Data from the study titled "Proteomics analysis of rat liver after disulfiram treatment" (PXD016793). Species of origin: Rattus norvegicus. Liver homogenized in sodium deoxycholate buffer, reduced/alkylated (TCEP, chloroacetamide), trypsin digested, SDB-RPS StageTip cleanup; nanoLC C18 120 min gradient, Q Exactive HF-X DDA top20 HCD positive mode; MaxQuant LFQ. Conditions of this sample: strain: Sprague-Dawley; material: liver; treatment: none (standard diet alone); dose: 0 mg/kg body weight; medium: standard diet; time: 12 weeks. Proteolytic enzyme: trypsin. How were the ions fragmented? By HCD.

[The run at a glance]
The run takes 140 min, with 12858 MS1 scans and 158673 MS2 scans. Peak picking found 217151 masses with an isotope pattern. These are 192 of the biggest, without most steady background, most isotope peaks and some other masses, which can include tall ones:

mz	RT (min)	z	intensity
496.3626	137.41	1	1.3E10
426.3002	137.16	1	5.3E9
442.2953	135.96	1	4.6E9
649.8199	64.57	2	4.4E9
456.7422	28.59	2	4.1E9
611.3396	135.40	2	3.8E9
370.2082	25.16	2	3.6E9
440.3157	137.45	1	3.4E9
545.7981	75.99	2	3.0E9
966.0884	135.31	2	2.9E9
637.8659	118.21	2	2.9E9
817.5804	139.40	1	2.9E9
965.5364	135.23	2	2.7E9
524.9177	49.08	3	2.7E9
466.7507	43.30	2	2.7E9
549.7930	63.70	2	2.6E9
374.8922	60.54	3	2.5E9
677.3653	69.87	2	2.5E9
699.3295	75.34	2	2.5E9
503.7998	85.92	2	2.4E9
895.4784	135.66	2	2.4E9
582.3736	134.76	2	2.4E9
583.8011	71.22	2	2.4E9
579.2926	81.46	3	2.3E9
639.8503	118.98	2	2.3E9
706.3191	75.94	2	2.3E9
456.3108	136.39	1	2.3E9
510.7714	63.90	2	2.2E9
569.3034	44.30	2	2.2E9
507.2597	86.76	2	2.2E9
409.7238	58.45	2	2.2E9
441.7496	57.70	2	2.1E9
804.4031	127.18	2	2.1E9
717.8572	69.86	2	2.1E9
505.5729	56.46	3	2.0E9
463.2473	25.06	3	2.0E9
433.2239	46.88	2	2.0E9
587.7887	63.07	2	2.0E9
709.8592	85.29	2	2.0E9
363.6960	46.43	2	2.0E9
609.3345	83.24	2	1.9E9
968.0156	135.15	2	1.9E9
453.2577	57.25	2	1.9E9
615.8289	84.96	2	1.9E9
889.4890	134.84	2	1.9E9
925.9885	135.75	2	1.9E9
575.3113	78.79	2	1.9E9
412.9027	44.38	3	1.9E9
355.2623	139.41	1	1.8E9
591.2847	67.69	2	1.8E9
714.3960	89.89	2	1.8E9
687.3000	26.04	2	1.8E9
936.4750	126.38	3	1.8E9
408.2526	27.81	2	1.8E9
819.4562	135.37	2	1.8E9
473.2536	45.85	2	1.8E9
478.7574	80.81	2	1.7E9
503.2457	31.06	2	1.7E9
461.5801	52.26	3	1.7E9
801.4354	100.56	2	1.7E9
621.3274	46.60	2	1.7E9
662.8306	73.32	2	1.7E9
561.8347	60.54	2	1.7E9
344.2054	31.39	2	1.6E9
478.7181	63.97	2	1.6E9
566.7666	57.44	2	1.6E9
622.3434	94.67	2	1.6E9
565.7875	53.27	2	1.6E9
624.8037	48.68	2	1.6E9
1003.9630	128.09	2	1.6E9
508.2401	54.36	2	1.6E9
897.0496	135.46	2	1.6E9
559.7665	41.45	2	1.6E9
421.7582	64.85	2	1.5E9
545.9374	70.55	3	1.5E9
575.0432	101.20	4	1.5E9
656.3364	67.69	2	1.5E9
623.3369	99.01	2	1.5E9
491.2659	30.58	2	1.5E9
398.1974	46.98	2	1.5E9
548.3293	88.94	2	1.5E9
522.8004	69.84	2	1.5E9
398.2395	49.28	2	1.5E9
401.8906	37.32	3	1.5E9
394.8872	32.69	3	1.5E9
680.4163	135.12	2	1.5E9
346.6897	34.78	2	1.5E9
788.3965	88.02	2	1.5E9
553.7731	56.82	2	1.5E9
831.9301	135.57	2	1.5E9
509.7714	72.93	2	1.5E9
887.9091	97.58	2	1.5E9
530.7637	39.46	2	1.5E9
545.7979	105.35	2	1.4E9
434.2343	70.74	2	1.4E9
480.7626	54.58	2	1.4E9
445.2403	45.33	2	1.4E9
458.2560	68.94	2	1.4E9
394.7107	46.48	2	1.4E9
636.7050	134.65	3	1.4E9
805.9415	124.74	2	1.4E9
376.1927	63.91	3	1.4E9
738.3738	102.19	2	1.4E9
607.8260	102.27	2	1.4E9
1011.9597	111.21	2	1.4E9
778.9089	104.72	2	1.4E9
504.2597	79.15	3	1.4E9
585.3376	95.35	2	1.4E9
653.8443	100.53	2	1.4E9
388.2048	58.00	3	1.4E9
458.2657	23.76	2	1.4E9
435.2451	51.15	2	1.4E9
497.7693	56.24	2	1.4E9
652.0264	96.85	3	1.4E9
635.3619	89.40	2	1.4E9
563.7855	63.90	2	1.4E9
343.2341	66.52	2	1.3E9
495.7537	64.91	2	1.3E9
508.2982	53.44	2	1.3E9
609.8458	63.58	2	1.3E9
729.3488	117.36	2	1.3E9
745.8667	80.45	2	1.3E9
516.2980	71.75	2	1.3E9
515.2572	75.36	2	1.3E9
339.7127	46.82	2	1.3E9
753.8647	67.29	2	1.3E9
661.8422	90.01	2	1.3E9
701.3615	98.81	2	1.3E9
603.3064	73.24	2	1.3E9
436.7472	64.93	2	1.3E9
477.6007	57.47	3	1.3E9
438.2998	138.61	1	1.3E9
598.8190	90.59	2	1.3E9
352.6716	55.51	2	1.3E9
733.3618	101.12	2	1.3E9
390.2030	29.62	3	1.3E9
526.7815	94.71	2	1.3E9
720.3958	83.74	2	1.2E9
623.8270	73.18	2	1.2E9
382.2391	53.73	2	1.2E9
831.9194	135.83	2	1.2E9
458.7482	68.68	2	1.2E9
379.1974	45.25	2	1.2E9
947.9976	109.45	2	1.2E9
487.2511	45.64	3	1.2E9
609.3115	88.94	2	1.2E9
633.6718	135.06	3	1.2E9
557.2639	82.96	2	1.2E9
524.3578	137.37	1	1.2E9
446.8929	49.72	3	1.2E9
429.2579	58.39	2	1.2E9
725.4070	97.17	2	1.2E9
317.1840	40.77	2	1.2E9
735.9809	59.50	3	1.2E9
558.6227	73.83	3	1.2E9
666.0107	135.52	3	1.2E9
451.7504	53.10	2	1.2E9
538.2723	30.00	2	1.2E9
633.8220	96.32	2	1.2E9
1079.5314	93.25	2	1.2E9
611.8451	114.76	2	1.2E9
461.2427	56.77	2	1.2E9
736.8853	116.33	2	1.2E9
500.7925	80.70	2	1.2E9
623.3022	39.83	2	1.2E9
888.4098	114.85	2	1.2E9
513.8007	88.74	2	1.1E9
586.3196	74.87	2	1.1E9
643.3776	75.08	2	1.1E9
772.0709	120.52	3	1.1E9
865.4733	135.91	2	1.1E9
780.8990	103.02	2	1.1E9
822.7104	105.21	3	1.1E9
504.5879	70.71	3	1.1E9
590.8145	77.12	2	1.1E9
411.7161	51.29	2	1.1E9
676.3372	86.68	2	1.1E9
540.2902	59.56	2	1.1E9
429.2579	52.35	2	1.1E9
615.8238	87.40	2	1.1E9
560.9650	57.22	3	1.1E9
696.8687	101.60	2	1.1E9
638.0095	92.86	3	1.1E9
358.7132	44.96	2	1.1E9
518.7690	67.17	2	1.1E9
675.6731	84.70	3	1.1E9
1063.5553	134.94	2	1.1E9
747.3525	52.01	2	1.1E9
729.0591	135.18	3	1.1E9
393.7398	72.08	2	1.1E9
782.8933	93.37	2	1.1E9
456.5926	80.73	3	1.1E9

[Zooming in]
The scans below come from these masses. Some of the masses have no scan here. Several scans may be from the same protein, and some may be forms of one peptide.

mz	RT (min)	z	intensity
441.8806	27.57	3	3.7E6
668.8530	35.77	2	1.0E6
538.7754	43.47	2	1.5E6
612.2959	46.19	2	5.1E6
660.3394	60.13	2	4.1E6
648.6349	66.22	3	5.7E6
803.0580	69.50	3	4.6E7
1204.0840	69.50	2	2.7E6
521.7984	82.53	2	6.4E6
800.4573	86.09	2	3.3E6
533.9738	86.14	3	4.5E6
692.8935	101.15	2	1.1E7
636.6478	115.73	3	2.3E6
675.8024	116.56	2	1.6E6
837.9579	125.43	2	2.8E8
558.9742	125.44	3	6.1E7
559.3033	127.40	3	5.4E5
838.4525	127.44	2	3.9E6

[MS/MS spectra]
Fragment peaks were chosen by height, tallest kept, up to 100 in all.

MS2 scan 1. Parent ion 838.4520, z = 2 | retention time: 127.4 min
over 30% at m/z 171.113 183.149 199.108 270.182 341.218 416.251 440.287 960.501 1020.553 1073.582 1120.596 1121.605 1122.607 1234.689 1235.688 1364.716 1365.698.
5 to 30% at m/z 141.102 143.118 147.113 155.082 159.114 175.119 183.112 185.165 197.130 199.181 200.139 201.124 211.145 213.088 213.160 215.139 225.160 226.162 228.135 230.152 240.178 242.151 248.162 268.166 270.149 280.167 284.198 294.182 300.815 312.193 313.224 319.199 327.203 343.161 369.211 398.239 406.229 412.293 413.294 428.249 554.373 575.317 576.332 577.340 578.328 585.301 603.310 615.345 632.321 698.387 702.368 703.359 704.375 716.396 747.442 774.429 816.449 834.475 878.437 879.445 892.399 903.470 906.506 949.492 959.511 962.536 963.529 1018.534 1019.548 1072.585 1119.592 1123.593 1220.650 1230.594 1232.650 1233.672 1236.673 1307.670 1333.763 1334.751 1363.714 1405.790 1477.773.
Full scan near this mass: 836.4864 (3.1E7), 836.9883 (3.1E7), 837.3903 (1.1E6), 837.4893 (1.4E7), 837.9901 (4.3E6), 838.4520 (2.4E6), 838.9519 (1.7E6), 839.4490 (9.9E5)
Proposed peptide: TPIGSFLGSLASQ(+0.98)PATK
Posterior probability: 98%
Protein: Acetyl-CoA acetyltransferase, mitochondrial (Acat1, P17764)
Ions assigned: 147.113 -> y1 | 171.113 -> a2 | 199.108 -> b2 | 230.152 -> y2-H2O | 248.162 -> y2 | 268.166 -> internal-PIG | 284.198 -> a3 | 294.182 -> b3-H2O | 312.193 -> b3 | 319.199 -> y3 | 341.218 -> a4 | 369.211 -> b4 | 398.239 -> y4-H2O | 416.251 -> y4 | 575.317 -> a6 | 585.301 -> b6-H2O | 603.310 -> b6 | 615.345 -> internal-PIGSFL | 632.321 -> y6 | 698.387 -> b7-H2O | 703.359 -> y7 | 716.396 -> b7 | 816.449 -> y8 | 903.470 -> y9 | 960.501 -> y10 | 1073.582 -> y11 | 1220.650 -> y12 | 1307.670 -> y13 | 1364.716 -> y14 | 1477.773 -> y15

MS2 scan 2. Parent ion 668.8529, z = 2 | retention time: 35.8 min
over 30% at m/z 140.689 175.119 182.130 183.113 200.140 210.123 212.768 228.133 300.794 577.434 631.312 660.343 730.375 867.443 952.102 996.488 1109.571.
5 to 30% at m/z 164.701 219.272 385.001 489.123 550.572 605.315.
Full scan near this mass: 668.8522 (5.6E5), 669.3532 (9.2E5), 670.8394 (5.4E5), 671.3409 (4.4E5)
Proposed peptide: QVIEHVQAQER
Posterior probability: 99%
Protein: PML nuclear body scaffold (Pml, F1M589)
Ions assigned: 175.119 -> y1 | 200.140 -> a2 | 210.123 -> b2-H2O | 228.133 -> b2 | 631.312 -> y5 | 660.343 -> precursor-NH3^2+ | 730.375 -> y6 | 867.443 -> y7 | 996.488 -> y8 | 1109.571 -> y9

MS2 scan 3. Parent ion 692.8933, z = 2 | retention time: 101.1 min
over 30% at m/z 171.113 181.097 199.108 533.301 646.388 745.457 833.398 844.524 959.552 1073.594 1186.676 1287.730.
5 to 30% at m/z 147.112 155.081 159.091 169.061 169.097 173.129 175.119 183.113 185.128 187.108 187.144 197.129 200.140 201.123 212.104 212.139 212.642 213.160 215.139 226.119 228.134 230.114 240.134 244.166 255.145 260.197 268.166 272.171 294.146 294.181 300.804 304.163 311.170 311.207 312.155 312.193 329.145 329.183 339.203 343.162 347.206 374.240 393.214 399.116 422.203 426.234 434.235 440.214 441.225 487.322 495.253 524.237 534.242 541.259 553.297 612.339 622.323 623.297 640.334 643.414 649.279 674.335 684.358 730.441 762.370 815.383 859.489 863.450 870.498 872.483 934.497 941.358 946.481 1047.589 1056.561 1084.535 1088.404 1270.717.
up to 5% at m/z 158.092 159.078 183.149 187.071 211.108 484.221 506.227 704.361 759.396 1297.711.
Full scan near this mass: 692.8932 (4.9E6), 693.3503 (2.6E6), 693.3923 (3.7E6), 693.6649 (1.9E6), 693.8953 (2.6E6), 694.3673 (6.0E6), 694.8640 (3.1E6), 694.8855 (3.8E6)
Proposed peptide: PTLNDVVIVSATR
Posterior probability: 99%
Protein: Acetyl-CoA acetyltransferase, mitochondrial (Acat1, P17764)
Ions assigned: 158.092 -> y1-NH3 | 159.078 -> internal-SA | 169.097 -> internal-VS-H2O | 171.113 -> a2 | 175.119 -> y1 | 181.097 -> b2-H2O | 187.108 -> internal-VS | 187.144 -> internal-TL-CO | 197.129 -> internal-TL-H2O | 199.108 -> b2 | 200.140 -> internal-LN-CO | 213.160 -> internal-VI | 215.139 -> internal-TL | 228.134 -> internal-LN | 294.181 -> b3-H2O | 311.170 -> internal-TLN-H2O | 312.193 -> b3 | 329.145 -> internal-NDV | 329.183 -> internal-TLN | 343.162 -> internal-LND | 347.206 -> y3 | 426.234 -> b4 | 434.235 -> y4 | 524.237 -> b5-NH3 | 533.301 -> y5 | 541.259 -> b5 | 612.339 -> a6 | 622.323 -> b6-H2O | 623.297 -> b6-NH3 | 640.334 -> b6 | 646.388 -> y6 | 745.457 -> y7 | 844.524 -> y8 | 959.552 -> y9 | 1056.561 -> y10-NH3 | 1073.594 -> y10 | 1186.676 -> y11 | 1287.730 -> y12

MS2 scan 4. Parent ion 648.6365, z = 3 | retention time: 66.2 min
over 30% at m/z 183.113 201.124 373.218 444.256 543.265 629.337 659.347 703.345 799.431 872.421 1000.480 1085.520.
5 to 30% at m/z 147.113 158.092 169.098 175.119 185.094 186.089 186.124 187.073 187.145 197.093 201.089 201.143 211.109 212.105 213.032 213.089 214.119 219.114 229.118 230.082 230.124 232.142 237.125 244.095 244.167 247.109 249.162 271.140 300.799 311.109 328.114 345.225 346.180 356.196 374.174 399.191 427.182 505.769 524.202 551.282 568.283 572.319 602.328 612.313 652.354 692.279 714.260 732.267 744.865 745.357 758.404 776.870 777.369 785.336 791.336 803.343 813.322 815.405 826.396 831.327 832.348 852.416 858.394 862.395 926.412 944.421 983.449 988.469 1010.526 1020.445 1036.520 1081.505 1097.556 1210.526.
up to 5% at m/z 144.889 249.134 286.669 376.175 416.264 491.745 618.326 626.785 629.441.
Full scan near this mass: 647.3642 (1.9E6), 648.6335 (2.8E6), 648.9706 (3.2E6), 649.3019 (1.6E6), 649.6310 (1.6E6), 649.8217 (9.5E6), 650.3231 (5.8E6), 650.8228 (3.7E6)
Proposed peptide: no reliable match

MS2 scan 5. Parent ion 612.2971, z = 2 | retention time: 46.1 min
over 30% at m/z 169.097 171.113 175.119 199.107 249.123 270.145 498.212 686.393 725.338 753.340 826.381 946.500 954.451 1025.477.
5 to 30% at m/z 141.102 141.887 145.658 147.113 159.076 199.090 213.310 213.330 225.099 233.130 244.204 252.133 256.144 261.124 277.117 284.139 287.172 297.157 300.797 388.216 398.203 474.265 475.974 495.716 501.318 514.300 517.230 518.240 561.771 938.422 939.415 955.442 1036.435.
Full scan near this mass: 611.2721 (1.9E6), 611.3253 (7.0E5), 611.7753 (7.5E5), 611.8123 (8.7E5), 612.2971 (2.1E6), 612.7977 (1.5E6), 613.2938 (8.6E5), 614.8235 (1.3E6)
Proposed peptide: TPAQTNIYC(+57.02)R
Posterior probability: 99%
Protein: PML nuclear body scaffold (Pml, F1M589)
Ions assigned: 141.102 -> internal-PA-CO | 169.097 -> internal-PA | 171.113 -> a2 | 175.119 -> y1 | 199.107 -> b2 | 252.133 -> b3-H2O | 270.145 -> b3 | 297.157 -> internal-PAQ | 398.203 -> b4 | 498.212 -> y3 | 561.771 -> y9^2+ | 725.338 -> y5 | 826.381 -> y6 | 954.451 -> y7 | 1025.477 -> y8

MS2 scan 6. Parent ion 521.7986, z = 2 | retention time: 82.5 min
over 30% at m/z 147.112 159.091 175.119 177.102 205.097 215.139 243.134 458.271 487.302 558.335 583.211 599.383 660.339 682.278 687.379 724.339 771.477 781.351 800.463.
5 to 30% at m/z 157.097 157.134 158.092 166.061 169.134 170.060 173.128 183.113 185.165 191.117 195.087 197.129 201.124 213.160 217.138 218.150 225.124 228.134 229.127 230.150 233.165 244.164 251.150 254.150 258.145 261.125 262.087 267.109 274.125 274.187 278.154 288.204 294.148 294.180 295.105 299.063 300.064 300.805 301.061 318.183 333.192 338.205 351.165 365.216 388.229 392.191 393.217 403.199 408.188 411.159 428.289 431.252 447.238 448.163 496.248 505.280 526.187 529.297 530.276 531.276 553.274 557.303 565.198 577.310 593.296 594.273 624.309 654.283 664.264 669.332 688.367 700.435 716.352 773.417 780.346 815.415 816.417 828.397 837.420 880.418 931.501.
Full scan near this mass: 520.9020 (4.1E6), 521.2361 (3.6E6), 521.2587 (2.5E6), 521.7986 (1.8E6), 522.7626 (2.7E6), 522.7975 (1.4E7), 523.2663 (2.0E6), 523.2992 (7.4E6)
Proposed peptide: ELLEAVNVR
Posterior probability: 99%
Protein: PML nuclear body scaffold (Pml, F1M589)
Ions assigned: 158.092 -> y1-NH3 | 175.119 -> y1 | 215.139 -> a2 | 225.124 -> b2-H2O | 243.134 -> b2 | 274.187 -> y2 | 338.205 -> b3-H2O | 388.229 -> y3 | 487.302 -> y4 | 558.335 -> y5 | 687.379 -> y6 | 800.463 -> y7
Likely also present: HGTDDGVVWM(+15.99)NWK (3+, m/z 520.90): 147.112 -> y1 | 195.087 -> b2 | 333.192 -> y2 | 411.159 -> b4 | 447.238 -> y3 | 526.187 -> b5 | 583.211 -> b6 | 594.273 -> y4 | 682.278 -> b7 | 780.346 -> y5 | 781.351 -> b8

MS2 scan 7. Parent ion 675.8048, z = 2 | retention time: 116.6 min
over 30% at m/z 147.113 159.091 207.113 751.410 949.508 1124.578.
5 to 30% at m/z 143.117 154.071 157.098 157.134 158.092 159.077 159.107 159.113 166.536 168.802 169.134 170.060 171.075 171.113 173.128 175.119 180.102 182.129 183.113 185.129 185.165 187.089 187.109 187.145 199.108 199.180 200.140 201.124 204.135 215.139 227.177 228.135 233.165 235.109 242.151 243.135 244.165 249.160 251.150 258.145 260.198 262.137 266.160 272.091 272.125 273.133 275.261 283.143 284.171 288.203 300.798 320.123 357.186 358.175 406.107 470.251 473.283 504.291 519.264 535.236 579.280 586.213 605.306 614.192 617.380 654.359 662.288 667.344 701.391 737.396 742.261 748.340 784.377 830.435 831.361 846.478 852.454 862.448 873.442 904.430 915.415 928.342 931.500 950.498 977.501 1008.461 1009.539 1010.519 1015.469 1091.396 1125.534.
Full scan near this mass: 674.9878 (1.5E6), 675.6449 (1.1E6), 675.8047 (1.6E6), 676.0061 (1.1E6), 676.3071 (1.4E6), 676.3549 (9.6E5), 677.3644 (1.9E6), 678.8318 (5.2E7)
Proposed peptide: C(+39.99)FDAHQWYLK
Posterior probability: 40%
Protein: PML nuclear body scaffold (Pml, F1M589), if the peptide is right
Ions assigned: 147.113 -> y1 | 159.091 -> Imm-W | 260.198 -> y2 | 406.107 -> b3 | 737.396 -> y5 | 742.261 -> b6 | 928.342 -> b7 | 1091.396 -> b8

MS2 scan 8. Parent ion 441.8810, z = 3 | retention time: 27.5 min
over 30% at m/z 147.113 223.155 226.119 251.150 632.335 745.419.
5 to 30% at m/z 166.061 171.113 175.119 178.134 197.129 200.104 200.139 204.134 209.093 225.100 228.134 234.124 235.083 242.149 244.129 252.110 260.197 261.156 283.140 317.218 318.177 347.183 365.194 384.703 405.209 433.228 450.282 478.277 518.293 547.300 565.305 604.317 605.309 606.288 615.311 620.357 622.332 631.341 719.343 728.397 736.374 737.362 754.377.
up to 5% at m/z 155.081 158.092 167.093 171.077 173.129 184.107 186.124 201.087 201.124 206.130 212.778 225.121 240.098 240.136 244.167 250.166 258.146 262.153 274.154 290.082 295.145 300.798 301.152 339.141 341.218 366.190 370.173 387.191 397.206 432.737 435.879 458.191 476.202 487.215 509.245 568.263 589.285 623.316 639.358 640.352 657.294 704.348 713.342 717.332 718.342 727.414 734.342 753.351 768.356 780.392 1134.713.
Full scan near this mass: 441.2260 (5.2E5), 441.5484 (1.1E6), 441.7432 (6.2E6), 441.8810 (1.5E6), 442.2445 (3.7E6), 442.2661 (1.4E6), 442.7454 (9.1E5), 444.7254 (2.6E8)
Proposed peptide: NHSHLQC(+57.02)EIGK isolated at M+1
Posterior probability: 90%
Protein: PML nuclear body scaffold (Pml, F1M589)
Ions assigned: 147.113 -> y1 | 186.124 -> y2-H2O | 204.134 -> y2 | 235.083 -> b2-NH3 | 252.110 -> b2 | 295.145 -> b5^2+ | 317.218 -> y3 | 339.141 -> b3 | 458.191 -> b4-H2O | 476.202 -> b4 | 589.285 -> b5 | 606.288 -> y5 | 717.332 -> b6 | 718.342 -> b6 M+1 | 734.342 -> y6

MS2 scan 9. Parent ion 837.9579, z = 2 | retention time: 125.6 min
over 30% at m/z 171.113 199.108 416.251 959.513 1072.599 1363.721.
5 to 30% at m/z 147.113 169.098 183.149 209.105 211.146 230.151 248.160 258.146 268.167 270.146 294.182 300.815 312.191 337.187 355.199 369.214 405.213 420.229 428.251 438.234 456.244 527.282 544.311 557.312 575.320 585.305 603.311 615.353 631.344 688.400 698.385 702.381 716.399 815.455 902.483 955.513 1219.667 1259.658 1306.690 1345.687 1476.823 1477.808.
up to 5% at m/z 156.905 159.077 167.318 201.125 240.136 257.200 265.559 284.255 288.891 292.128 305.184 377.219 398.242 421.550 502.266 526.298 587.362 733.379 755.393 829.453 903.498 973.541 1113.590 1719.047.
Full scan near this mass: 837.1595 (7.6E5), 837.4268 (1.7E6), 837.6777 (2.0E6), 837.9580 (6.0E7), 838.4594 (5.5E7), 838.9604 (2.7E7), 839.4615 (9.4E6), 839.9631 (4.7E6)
Against scan 1, the neutral mass is about 0.99 Da lighter. Recurring here: that scan's b2, b3, b4, b6, b7, y1, y2 and y4. Moved by the same mass: scan 1's y6 to 631.344, y7 to 702.381, y8 to 815.455, y9 to 902.483, y10 to 959.513.
Proposed peptide: TPIGSFLGSLASQPATK
Posterior probability: 99%
Protein: Acetyl-CoA acetyltransferase, mitochondrial (Acat1, P17764)
Ions assigned: 147.113 -> y1 | 159.077 -> internal-AS | 169.098 -> internal-PA | 171.113 -> a2 | 183.149 -> internal-PI-CO | 199.108 -> b2 | 201.125 -> internal-SL | 211.146 -> internal-PI | 230.151 -> y2-H2O | 240.136 -> internal-IGS-H2O | 248.160 -> y2 | 258.146 -> internal-IGS | 268.167 -> internal-PIG | 270.146 -> internal-PAT | 292.128 -> internal-GSF | 294.182 -> b3-H2O | 312.191 -> b3 | 355.199 -> internal-PIGS | 369.214 -> b4 | 398.242 -> y4-H2O | 405.213 -> internal-IGSF | 416.251 -> y4 | 428.251 -> a5 | 438.234 -> b5-H2O | 456.244 -> b5 | 502.266 -> internal-PIGSF | 526.298 -> y5-H2O | 527.282 -> y5-NH3 | 544.311 -> y5 | 575.320 -> a6 | 585.305 -> b6-H2O | 603.311 -> b6 | 615.353 -> internal-PIGSFL | 631.344 -> y6 | 688.400 -> a7 | 698.385 -> b7-H2O | 702.381 -> y7 | 716.399 -> b7 | 815.455 -> y8 | 829.453 -> precursor-NH3^2+ | 902.483 -> y9 | 955.513 -> b10-H2O | 959.513 -> y10 | 973.541 -> b10 | 1072.599 -> y11 | 1113.590 -> b12-H2O | 1219.667 -> y12 | 1259.658 -> b13 | 1306.690 -> y13 | 1345.687 -> y14-H2O | 1363.721 -> y14 | 1476.823 -> y15

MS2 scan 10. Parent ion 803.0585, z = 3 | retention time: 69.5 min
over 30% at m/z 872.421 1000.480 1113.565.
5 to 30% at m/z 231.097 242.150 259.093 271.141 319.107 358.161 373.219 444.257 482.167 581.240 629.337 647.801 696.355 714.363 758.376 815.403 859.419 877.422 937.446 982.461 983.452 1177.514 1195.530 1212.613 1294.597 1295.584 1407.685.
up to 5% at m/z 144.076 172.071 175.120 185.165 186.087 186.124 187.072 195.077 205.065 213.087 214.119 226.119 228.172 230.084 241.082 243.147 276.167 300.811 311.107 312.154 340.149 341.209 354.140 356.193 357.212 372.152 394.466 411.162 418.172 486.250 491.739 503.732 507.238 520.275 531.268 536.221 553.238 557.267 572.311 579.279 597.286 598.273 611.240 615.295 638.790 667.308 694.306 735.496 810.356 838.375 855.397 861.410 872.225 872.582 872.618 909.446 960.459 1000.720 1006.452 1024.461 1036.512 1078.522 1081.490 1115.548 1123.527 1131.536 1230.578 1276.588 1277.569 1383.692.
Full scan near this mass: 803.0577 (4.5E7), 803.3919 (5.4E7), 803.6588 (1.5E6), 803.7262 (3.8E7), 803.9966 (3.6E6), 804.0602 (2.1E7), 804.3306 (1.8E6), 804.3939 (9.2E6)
Proposed peptide: EEVKEVYM(+15.99)GNVIQGGEGQAPTR
Posterior probability: 99%
Protein: Acetyl-CoA acetyltransferase, mitochondrial (Acat1, P17764)
Ions assigned: 144.076 -> internal-GN-CO | 172.071 -> internal-GN | 175.120 -> y1 | 186.087 -> internal-QG | 187.072 -> internal-GE | 205.065 -> internal-M(+15.99)G | 214.119 -> y4-NH3^2+ | 228.172 -> internal-VK | 231.097 -> a2 | 241.082 -> b2-H2O | 242.150 -> internal-IQ | 259.093 -> b2 | 271.141 -> internal-GNV | 276.167 -> y2 | 311.107 -> internal-YM(+15.99) | 319.107 -> internal-M(+15.99)GN | 340.149 -> b3-H2O | 356.193 -> y3-NH3 | 357.212 -> internal-EVK | 358.161 -> b3 | 372.152 -> internal-QGGE | 373.219 -> y3 | 418.172 -> internal-M(+15.99)GNV | 444.257 -> y4 | 482.167 -> internal-YM(+15.99)GN | 486.250 -> b4 | 491.739 -> y10-H2O^2+ | 503.732 -> b8-H2O^2+ | 520.275 -> internal-KEVY | 572.311 -> y5 | 597.286 -> b5-H2O | 598.273 -> b10^2+ | 615.295 -> b5 | 629.337 -> y6 | 638.790 -> b11-H2O^2+ | 647.801 -> b11^2+ | 696.355 -> b6-H2O | 714.363 -> b6 | 758.376 -> y7 | 815.403 -> y8 | 855.397 -> y9-NH3 | 859.419 -> b7-H2O | 872.421 -> y9 | 877.422 -> b7 | 982.461 -> b18^2+ | 983.452 -> y10-NH3 | 1000.480 -> y10 | 1006.452 -> b8-H2O | 1024.461 -> b8 | 1081.490 -> b9 | 1113.565 -> y11 | 1131.536 -> b10-CH4SO | 1177.514 -> b10-H2O | 1195.530 -> b10 | 1212.613 -> y12 | 1276.588 -> b11-H2O | 1277.569 -> b11-NH3 | 1294.597 -> b11 | 1383.692 -> y14 | 1407.685 -> b12

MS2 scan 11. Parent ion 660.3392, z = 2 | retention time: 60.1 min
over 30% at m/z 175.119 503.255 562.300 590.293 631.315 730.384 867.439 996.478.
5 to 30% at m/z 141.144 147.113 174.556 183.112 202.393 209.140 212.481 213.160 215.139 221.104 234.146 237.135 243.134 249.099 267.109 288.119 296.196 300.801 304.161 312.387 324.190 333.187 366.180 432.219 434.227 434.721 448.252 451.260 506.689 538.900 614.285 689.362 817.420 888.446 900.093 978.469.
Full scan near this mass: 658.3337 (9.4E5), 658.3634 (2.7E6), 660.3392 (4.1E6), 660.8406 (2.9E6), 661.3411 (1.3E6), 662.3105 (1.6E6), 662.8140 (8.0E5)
Compared with scan 2, this peptide measures about 17.03 Da lighter. Shared peaks include that scan's y1, y5, y6, y7 and y8.
Proposed peptide: (-17.03)-QVIEHVQAQER
Posterior probability: 99%
Protein: PML nuclear body scaffold (Pml, F1M589)
Ions assigned: 175.119 -> y1 | 183.112 -> a2 | 209.140 -> internal-HV-CO | 213.160 -> internal-VI | 215.139 -> internal-IE-CO | 237.135 -> internal-HV | 243.134 -> internal-IE | 249.099 -> internal-EH-H2O | 267.109 -> internal-EH | 296.196 -> a3 | 304.161 -> y2 | 324.190 -> b3 | 366.180 -> internal-EHV | 432.219 -> y3 | 434.227 -> y7^2+ | 503.255 -> y4 | 562.300 -> a5 | 590.293 -> b5 | 614.285 -> y5-NH3 | 631.315 -> y5 | 689.362 -> b6 | 730.384 -> y6 | 817.420 -> b7 | 867.439 -> y7 | 888.446 -> b8 | 978.469 -> y8-H2O | 996.478 -> y8

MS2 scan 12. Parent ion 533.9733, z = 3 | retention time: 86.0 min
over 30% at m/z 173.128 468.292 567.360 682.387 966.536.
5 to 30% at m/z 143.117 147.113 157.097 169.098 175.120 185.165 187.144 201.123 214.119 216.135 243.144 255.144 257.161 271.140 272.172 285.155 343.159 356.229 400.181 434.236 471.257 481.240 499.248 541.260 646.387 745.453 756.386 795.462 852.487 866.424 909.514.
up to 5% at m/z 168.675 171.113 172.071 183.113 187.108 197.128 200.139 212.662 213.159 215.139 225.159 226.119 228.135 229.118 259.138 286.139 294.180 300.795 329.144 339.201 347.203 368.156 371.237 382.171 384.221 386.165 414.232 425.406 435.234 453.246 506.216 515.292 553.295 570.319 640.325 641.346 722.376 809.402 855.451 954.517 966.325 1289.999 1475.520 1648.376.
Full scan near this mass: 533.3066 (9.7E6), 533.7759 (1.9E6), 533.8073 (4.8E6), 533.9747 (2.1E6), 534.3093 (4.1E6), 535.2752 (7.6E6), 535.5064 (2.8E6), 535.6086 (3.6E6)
Relative to scan 3, this peptide measures about 215.13 Da heavier. Recurring here: that scan's y1, y3, y4, y6 and y7. Moved by the same mass: scan 3's b2 to 414.232 (b4 here), b5 to 756.386 (b7 here), b6 to 855.451 (b8 here).
Proposed peptide: SKPTLNDVVIVSATR
Posterior probability: 90%
Protein: Acetyl-CoA acetyltransferase, mitochondrial (Acat1, P17764)
Ions assigned: 157.097 -> b3^2+ | 175.120 -> y1 | 216.135 -> b2 | 259.138 -> y2-NH3 | 347.203 -> y3 | 414.232 -> b4 | 434.236 -> y4 | 515.292 -> y5-H2O | 646.387 -> y6 | 745.453 -> y7 | 756.386 -> b7 | 855.451 -> b8 | 954.517 -> b9

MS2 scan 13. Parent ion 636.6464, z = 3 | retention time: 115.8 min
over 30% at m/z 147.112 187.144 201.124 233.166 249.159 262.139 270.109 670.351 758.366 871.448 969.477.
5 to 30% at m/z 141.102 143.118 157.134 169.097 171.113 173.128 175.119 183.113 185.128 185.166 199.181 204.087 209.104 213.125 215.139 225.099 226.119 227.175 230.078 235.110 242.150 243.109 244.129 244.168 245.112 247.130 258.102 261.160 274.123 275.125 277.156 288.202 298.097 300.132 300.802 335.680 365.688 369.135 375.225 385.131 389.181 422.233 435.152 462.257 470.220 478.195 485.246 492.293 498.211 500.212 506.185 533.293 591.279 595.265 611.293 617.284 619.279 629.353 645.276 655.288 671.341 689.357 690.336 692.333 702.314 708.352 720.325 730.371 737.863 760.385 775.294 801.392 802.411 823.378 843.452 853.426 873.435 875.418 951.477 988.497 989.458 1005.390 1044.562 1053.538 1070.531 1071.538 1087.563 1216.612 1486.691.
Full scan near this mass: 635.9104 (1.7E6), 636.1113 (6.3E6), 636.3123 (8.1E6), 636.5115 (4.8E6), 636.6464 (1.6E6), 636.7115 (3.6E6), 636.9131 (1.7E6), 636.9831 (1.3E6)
Proposed peptide: LYASEQEVLDMHGFLR
Posterior probability: 90%
Protein: PML nuclear body scaffold (Pml, F1M589)
Ions assigned: 175.119 -> y1 | 249.159 -> a2 | 277.156 -> b2 | 288.202 -> y2 | 492.293 -> y4 | 629.353 -> y5 | 692.333 -> b6 | 760.385 -> y6 | 875.418 -> y7 | 988.497 -> y8 | 1070.531 -> y9-NH3 | 1071.538 -> y9-NH3 M+1 | 1087.563 -> y9 | 1216.612 -> y10

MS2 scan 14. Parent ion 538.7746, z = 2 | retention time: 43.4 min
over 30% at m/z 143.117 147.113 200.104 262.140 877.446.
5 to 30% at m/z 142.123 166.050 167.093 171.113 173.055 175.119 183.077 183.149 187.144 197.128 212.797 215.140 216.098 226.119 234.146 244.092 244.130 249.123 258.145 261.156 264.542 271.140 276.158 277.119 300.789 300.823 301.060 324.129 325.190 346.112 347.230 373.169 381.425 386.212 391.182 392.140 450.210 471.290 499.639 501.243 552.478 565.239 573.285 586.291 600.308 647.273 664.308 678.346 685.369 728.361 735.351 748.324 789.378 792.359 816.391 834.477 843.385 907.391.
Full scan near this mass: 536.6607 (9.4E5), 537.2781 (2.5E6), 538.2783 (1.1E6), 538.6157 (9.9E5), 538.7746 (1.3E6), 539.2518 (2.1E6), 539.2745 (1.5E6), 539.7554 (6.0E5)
Proposed peptide: AQAQAMELSK
Posterior probability: 99%
Protein: PML nuclear body scaffold (Pml, F1M589)
Ions assigned: 147.113 -> y1 | 183.077 -> b2-NH3 | 200.104 -> b2 | 234.146 -> y2 | 271.140 -> b3 | 347.230 -> y3 | 678.346 -> y6 | 789.378 -> y7-NH3 | 877.446 -> y8

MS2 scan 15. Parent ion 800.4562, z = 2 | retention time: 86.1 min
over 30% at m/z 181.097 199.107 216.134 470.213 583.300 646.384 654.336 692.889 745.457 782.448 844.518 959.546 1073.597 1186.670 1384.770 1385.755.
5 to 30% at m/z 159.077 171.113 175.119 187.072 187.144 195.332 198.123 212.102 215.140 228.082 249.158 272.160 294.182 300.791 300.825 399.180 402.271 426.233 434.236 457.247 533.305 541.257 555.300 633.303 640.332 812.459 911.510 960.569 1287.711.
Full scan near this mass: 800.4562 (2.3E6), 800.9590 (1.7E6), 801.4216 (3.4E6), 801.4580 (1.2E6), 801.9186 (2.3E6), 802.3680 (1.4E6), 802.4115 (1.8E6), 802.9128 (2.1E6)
Same neutral mass as scan 12, at another charge and at about the same time. The peaks in common include that scan's b2, y1, y4, y6 and y7.
Proposed peptide: SKPTLNDVVIVSATR
Posterior probability: 99%
Protein: Acetyl-CoA acetyltransferase, mitochondrial (Acat1, P17764)
Ions assigned: 159.077 -> internal-SA | 175.119 -> y1 | 198.123 -> b2-H2O | 199.107 -> b2-NH3 | 216.134 -> b2 | 426.233 -> internal-PTLN | 434.236 -> y4 | 533.305 -> y5 | 541.257 -> internal-PTLND | 646.384 -> y6 | 692.889 -> y13^2+ | 745.457 -> y7 | 844.518 -> y8 | 959.546 -> y9 | 1073.597 -> y10 | 1186.670 -> y11 | 1287.711 -> y12 | 1384.770 -> y13

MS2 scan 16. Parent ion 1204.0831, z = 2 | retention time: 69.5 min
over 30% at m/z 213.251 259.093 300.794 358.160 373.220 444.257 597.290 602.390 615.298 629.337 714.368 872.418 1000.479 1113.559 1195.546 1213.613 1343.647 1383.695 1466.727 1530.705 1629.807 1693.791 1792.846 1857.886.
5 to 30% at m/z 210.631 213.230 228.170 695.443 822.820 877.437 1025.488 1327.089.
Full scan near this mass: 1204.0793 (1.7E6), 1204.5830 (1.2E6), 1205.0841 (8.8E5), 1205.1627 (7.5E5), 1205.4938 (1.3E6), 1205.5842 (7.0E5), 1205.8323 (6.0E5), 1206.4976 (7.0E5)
Same neutral mass as scan 10, in a different charge state and at about the same time. Shared peaks include scan 10's b10, y3, y4, y6, y9, y10, y11 and y14.
Proposed peptide: EEVKEVYM(+15.99)GNVIQGGEGQAPTR
Posterior probability: 99%
Protein: Acetyl-CoA acetyltransferase, mitochondrial (Acat1, P17764)
Ions assigned: 228.170 -> internal-VK | 259.093 -> b2 | 358.160 -> b3 | 373.220 -> y3 | 444.257 -> y4 | 597.290 -> b5-H2O | 615.298 -> b5 | 629.337 -> y6 | 714.368 -> b6 | 872.418 -> y9 | 877.437 -> b7 | 1000.479 -> y10 | 1025.488 -> y19^2+ | 1113.559 -> y11 | 1195.546 -> b10 | 1383.695 -> y14 | 1466.727 -> y15-CH4SO | 1530.705 -> y15 | 1629.807 -> y16-CH4SO | 1693.791 -> y16 | 1792.846 -> y17

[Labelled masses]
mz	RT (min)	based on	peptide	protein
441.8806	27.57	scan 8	NHSHLQC(+57.02)EIGK isolated at M+1	Pml
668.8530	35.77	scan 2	QVIEHVQAQER	Pml
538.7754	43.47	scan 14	AQAQAMELSK	Pml
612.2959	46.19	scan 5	TPAQTNIYC(+57.02)R	Pml
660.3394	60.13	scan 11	(-17.03)-QVIEHVQAQER	Pml
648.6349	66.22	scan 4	not assigned	-
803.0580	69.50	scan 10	EEVKEVYM(+15.99)GNVIQGGEGQAPTR	Acat1
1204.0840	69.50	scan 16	EEVKEVYM(+15.99)GNVIQGGEGQAPTR	Acat1
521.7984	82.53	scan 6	ELLEAVNVR	Pml
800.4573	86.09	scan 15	SKPTLNDVVIVSATR	Acat1
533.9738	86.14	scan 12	SKPTLNDVVIVSATR	Acat1
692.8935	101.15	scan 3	PTLNDVVIVSATR	Acat1
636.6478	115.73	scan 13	LYASEQEVLDMHGFLR	Pml
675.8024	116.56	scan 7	C(+39.99)FDAHQWYLK (only a guess)	Pml, if the peptide is right
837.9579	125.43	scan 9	TPIGSFLGSLASQPATK	Acat1
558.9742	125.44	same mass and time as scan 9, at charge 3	TPIGSFLGSLASQPATK	Acat1
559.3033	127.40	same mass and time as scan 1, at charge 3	TPIGSFLGSLASQ(+0.98)PATK	Acat1
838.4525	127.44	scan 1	TPIGSFLGSLASQ(+0.98)PATK	Acat1

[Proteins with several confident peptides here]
- Scans 1, 3, 9, 10, 12, 15 and 16: 4 peptides of Acetyl-CoA acetyltransferase, mitochondrial (Acat1, P17764). These scans cover residues 32-63 and 81-102 of its 424 residues.
- Scans 2, 5, 6, 8, 11, 13 and 14: 6 peptides of PML nuclear body scaffold (Pml, F1M589). These scans cover residues 217-226, 242-252, 306-325, 359-374 and 481-490 of its 934 residues. Scan 7 may belong here too.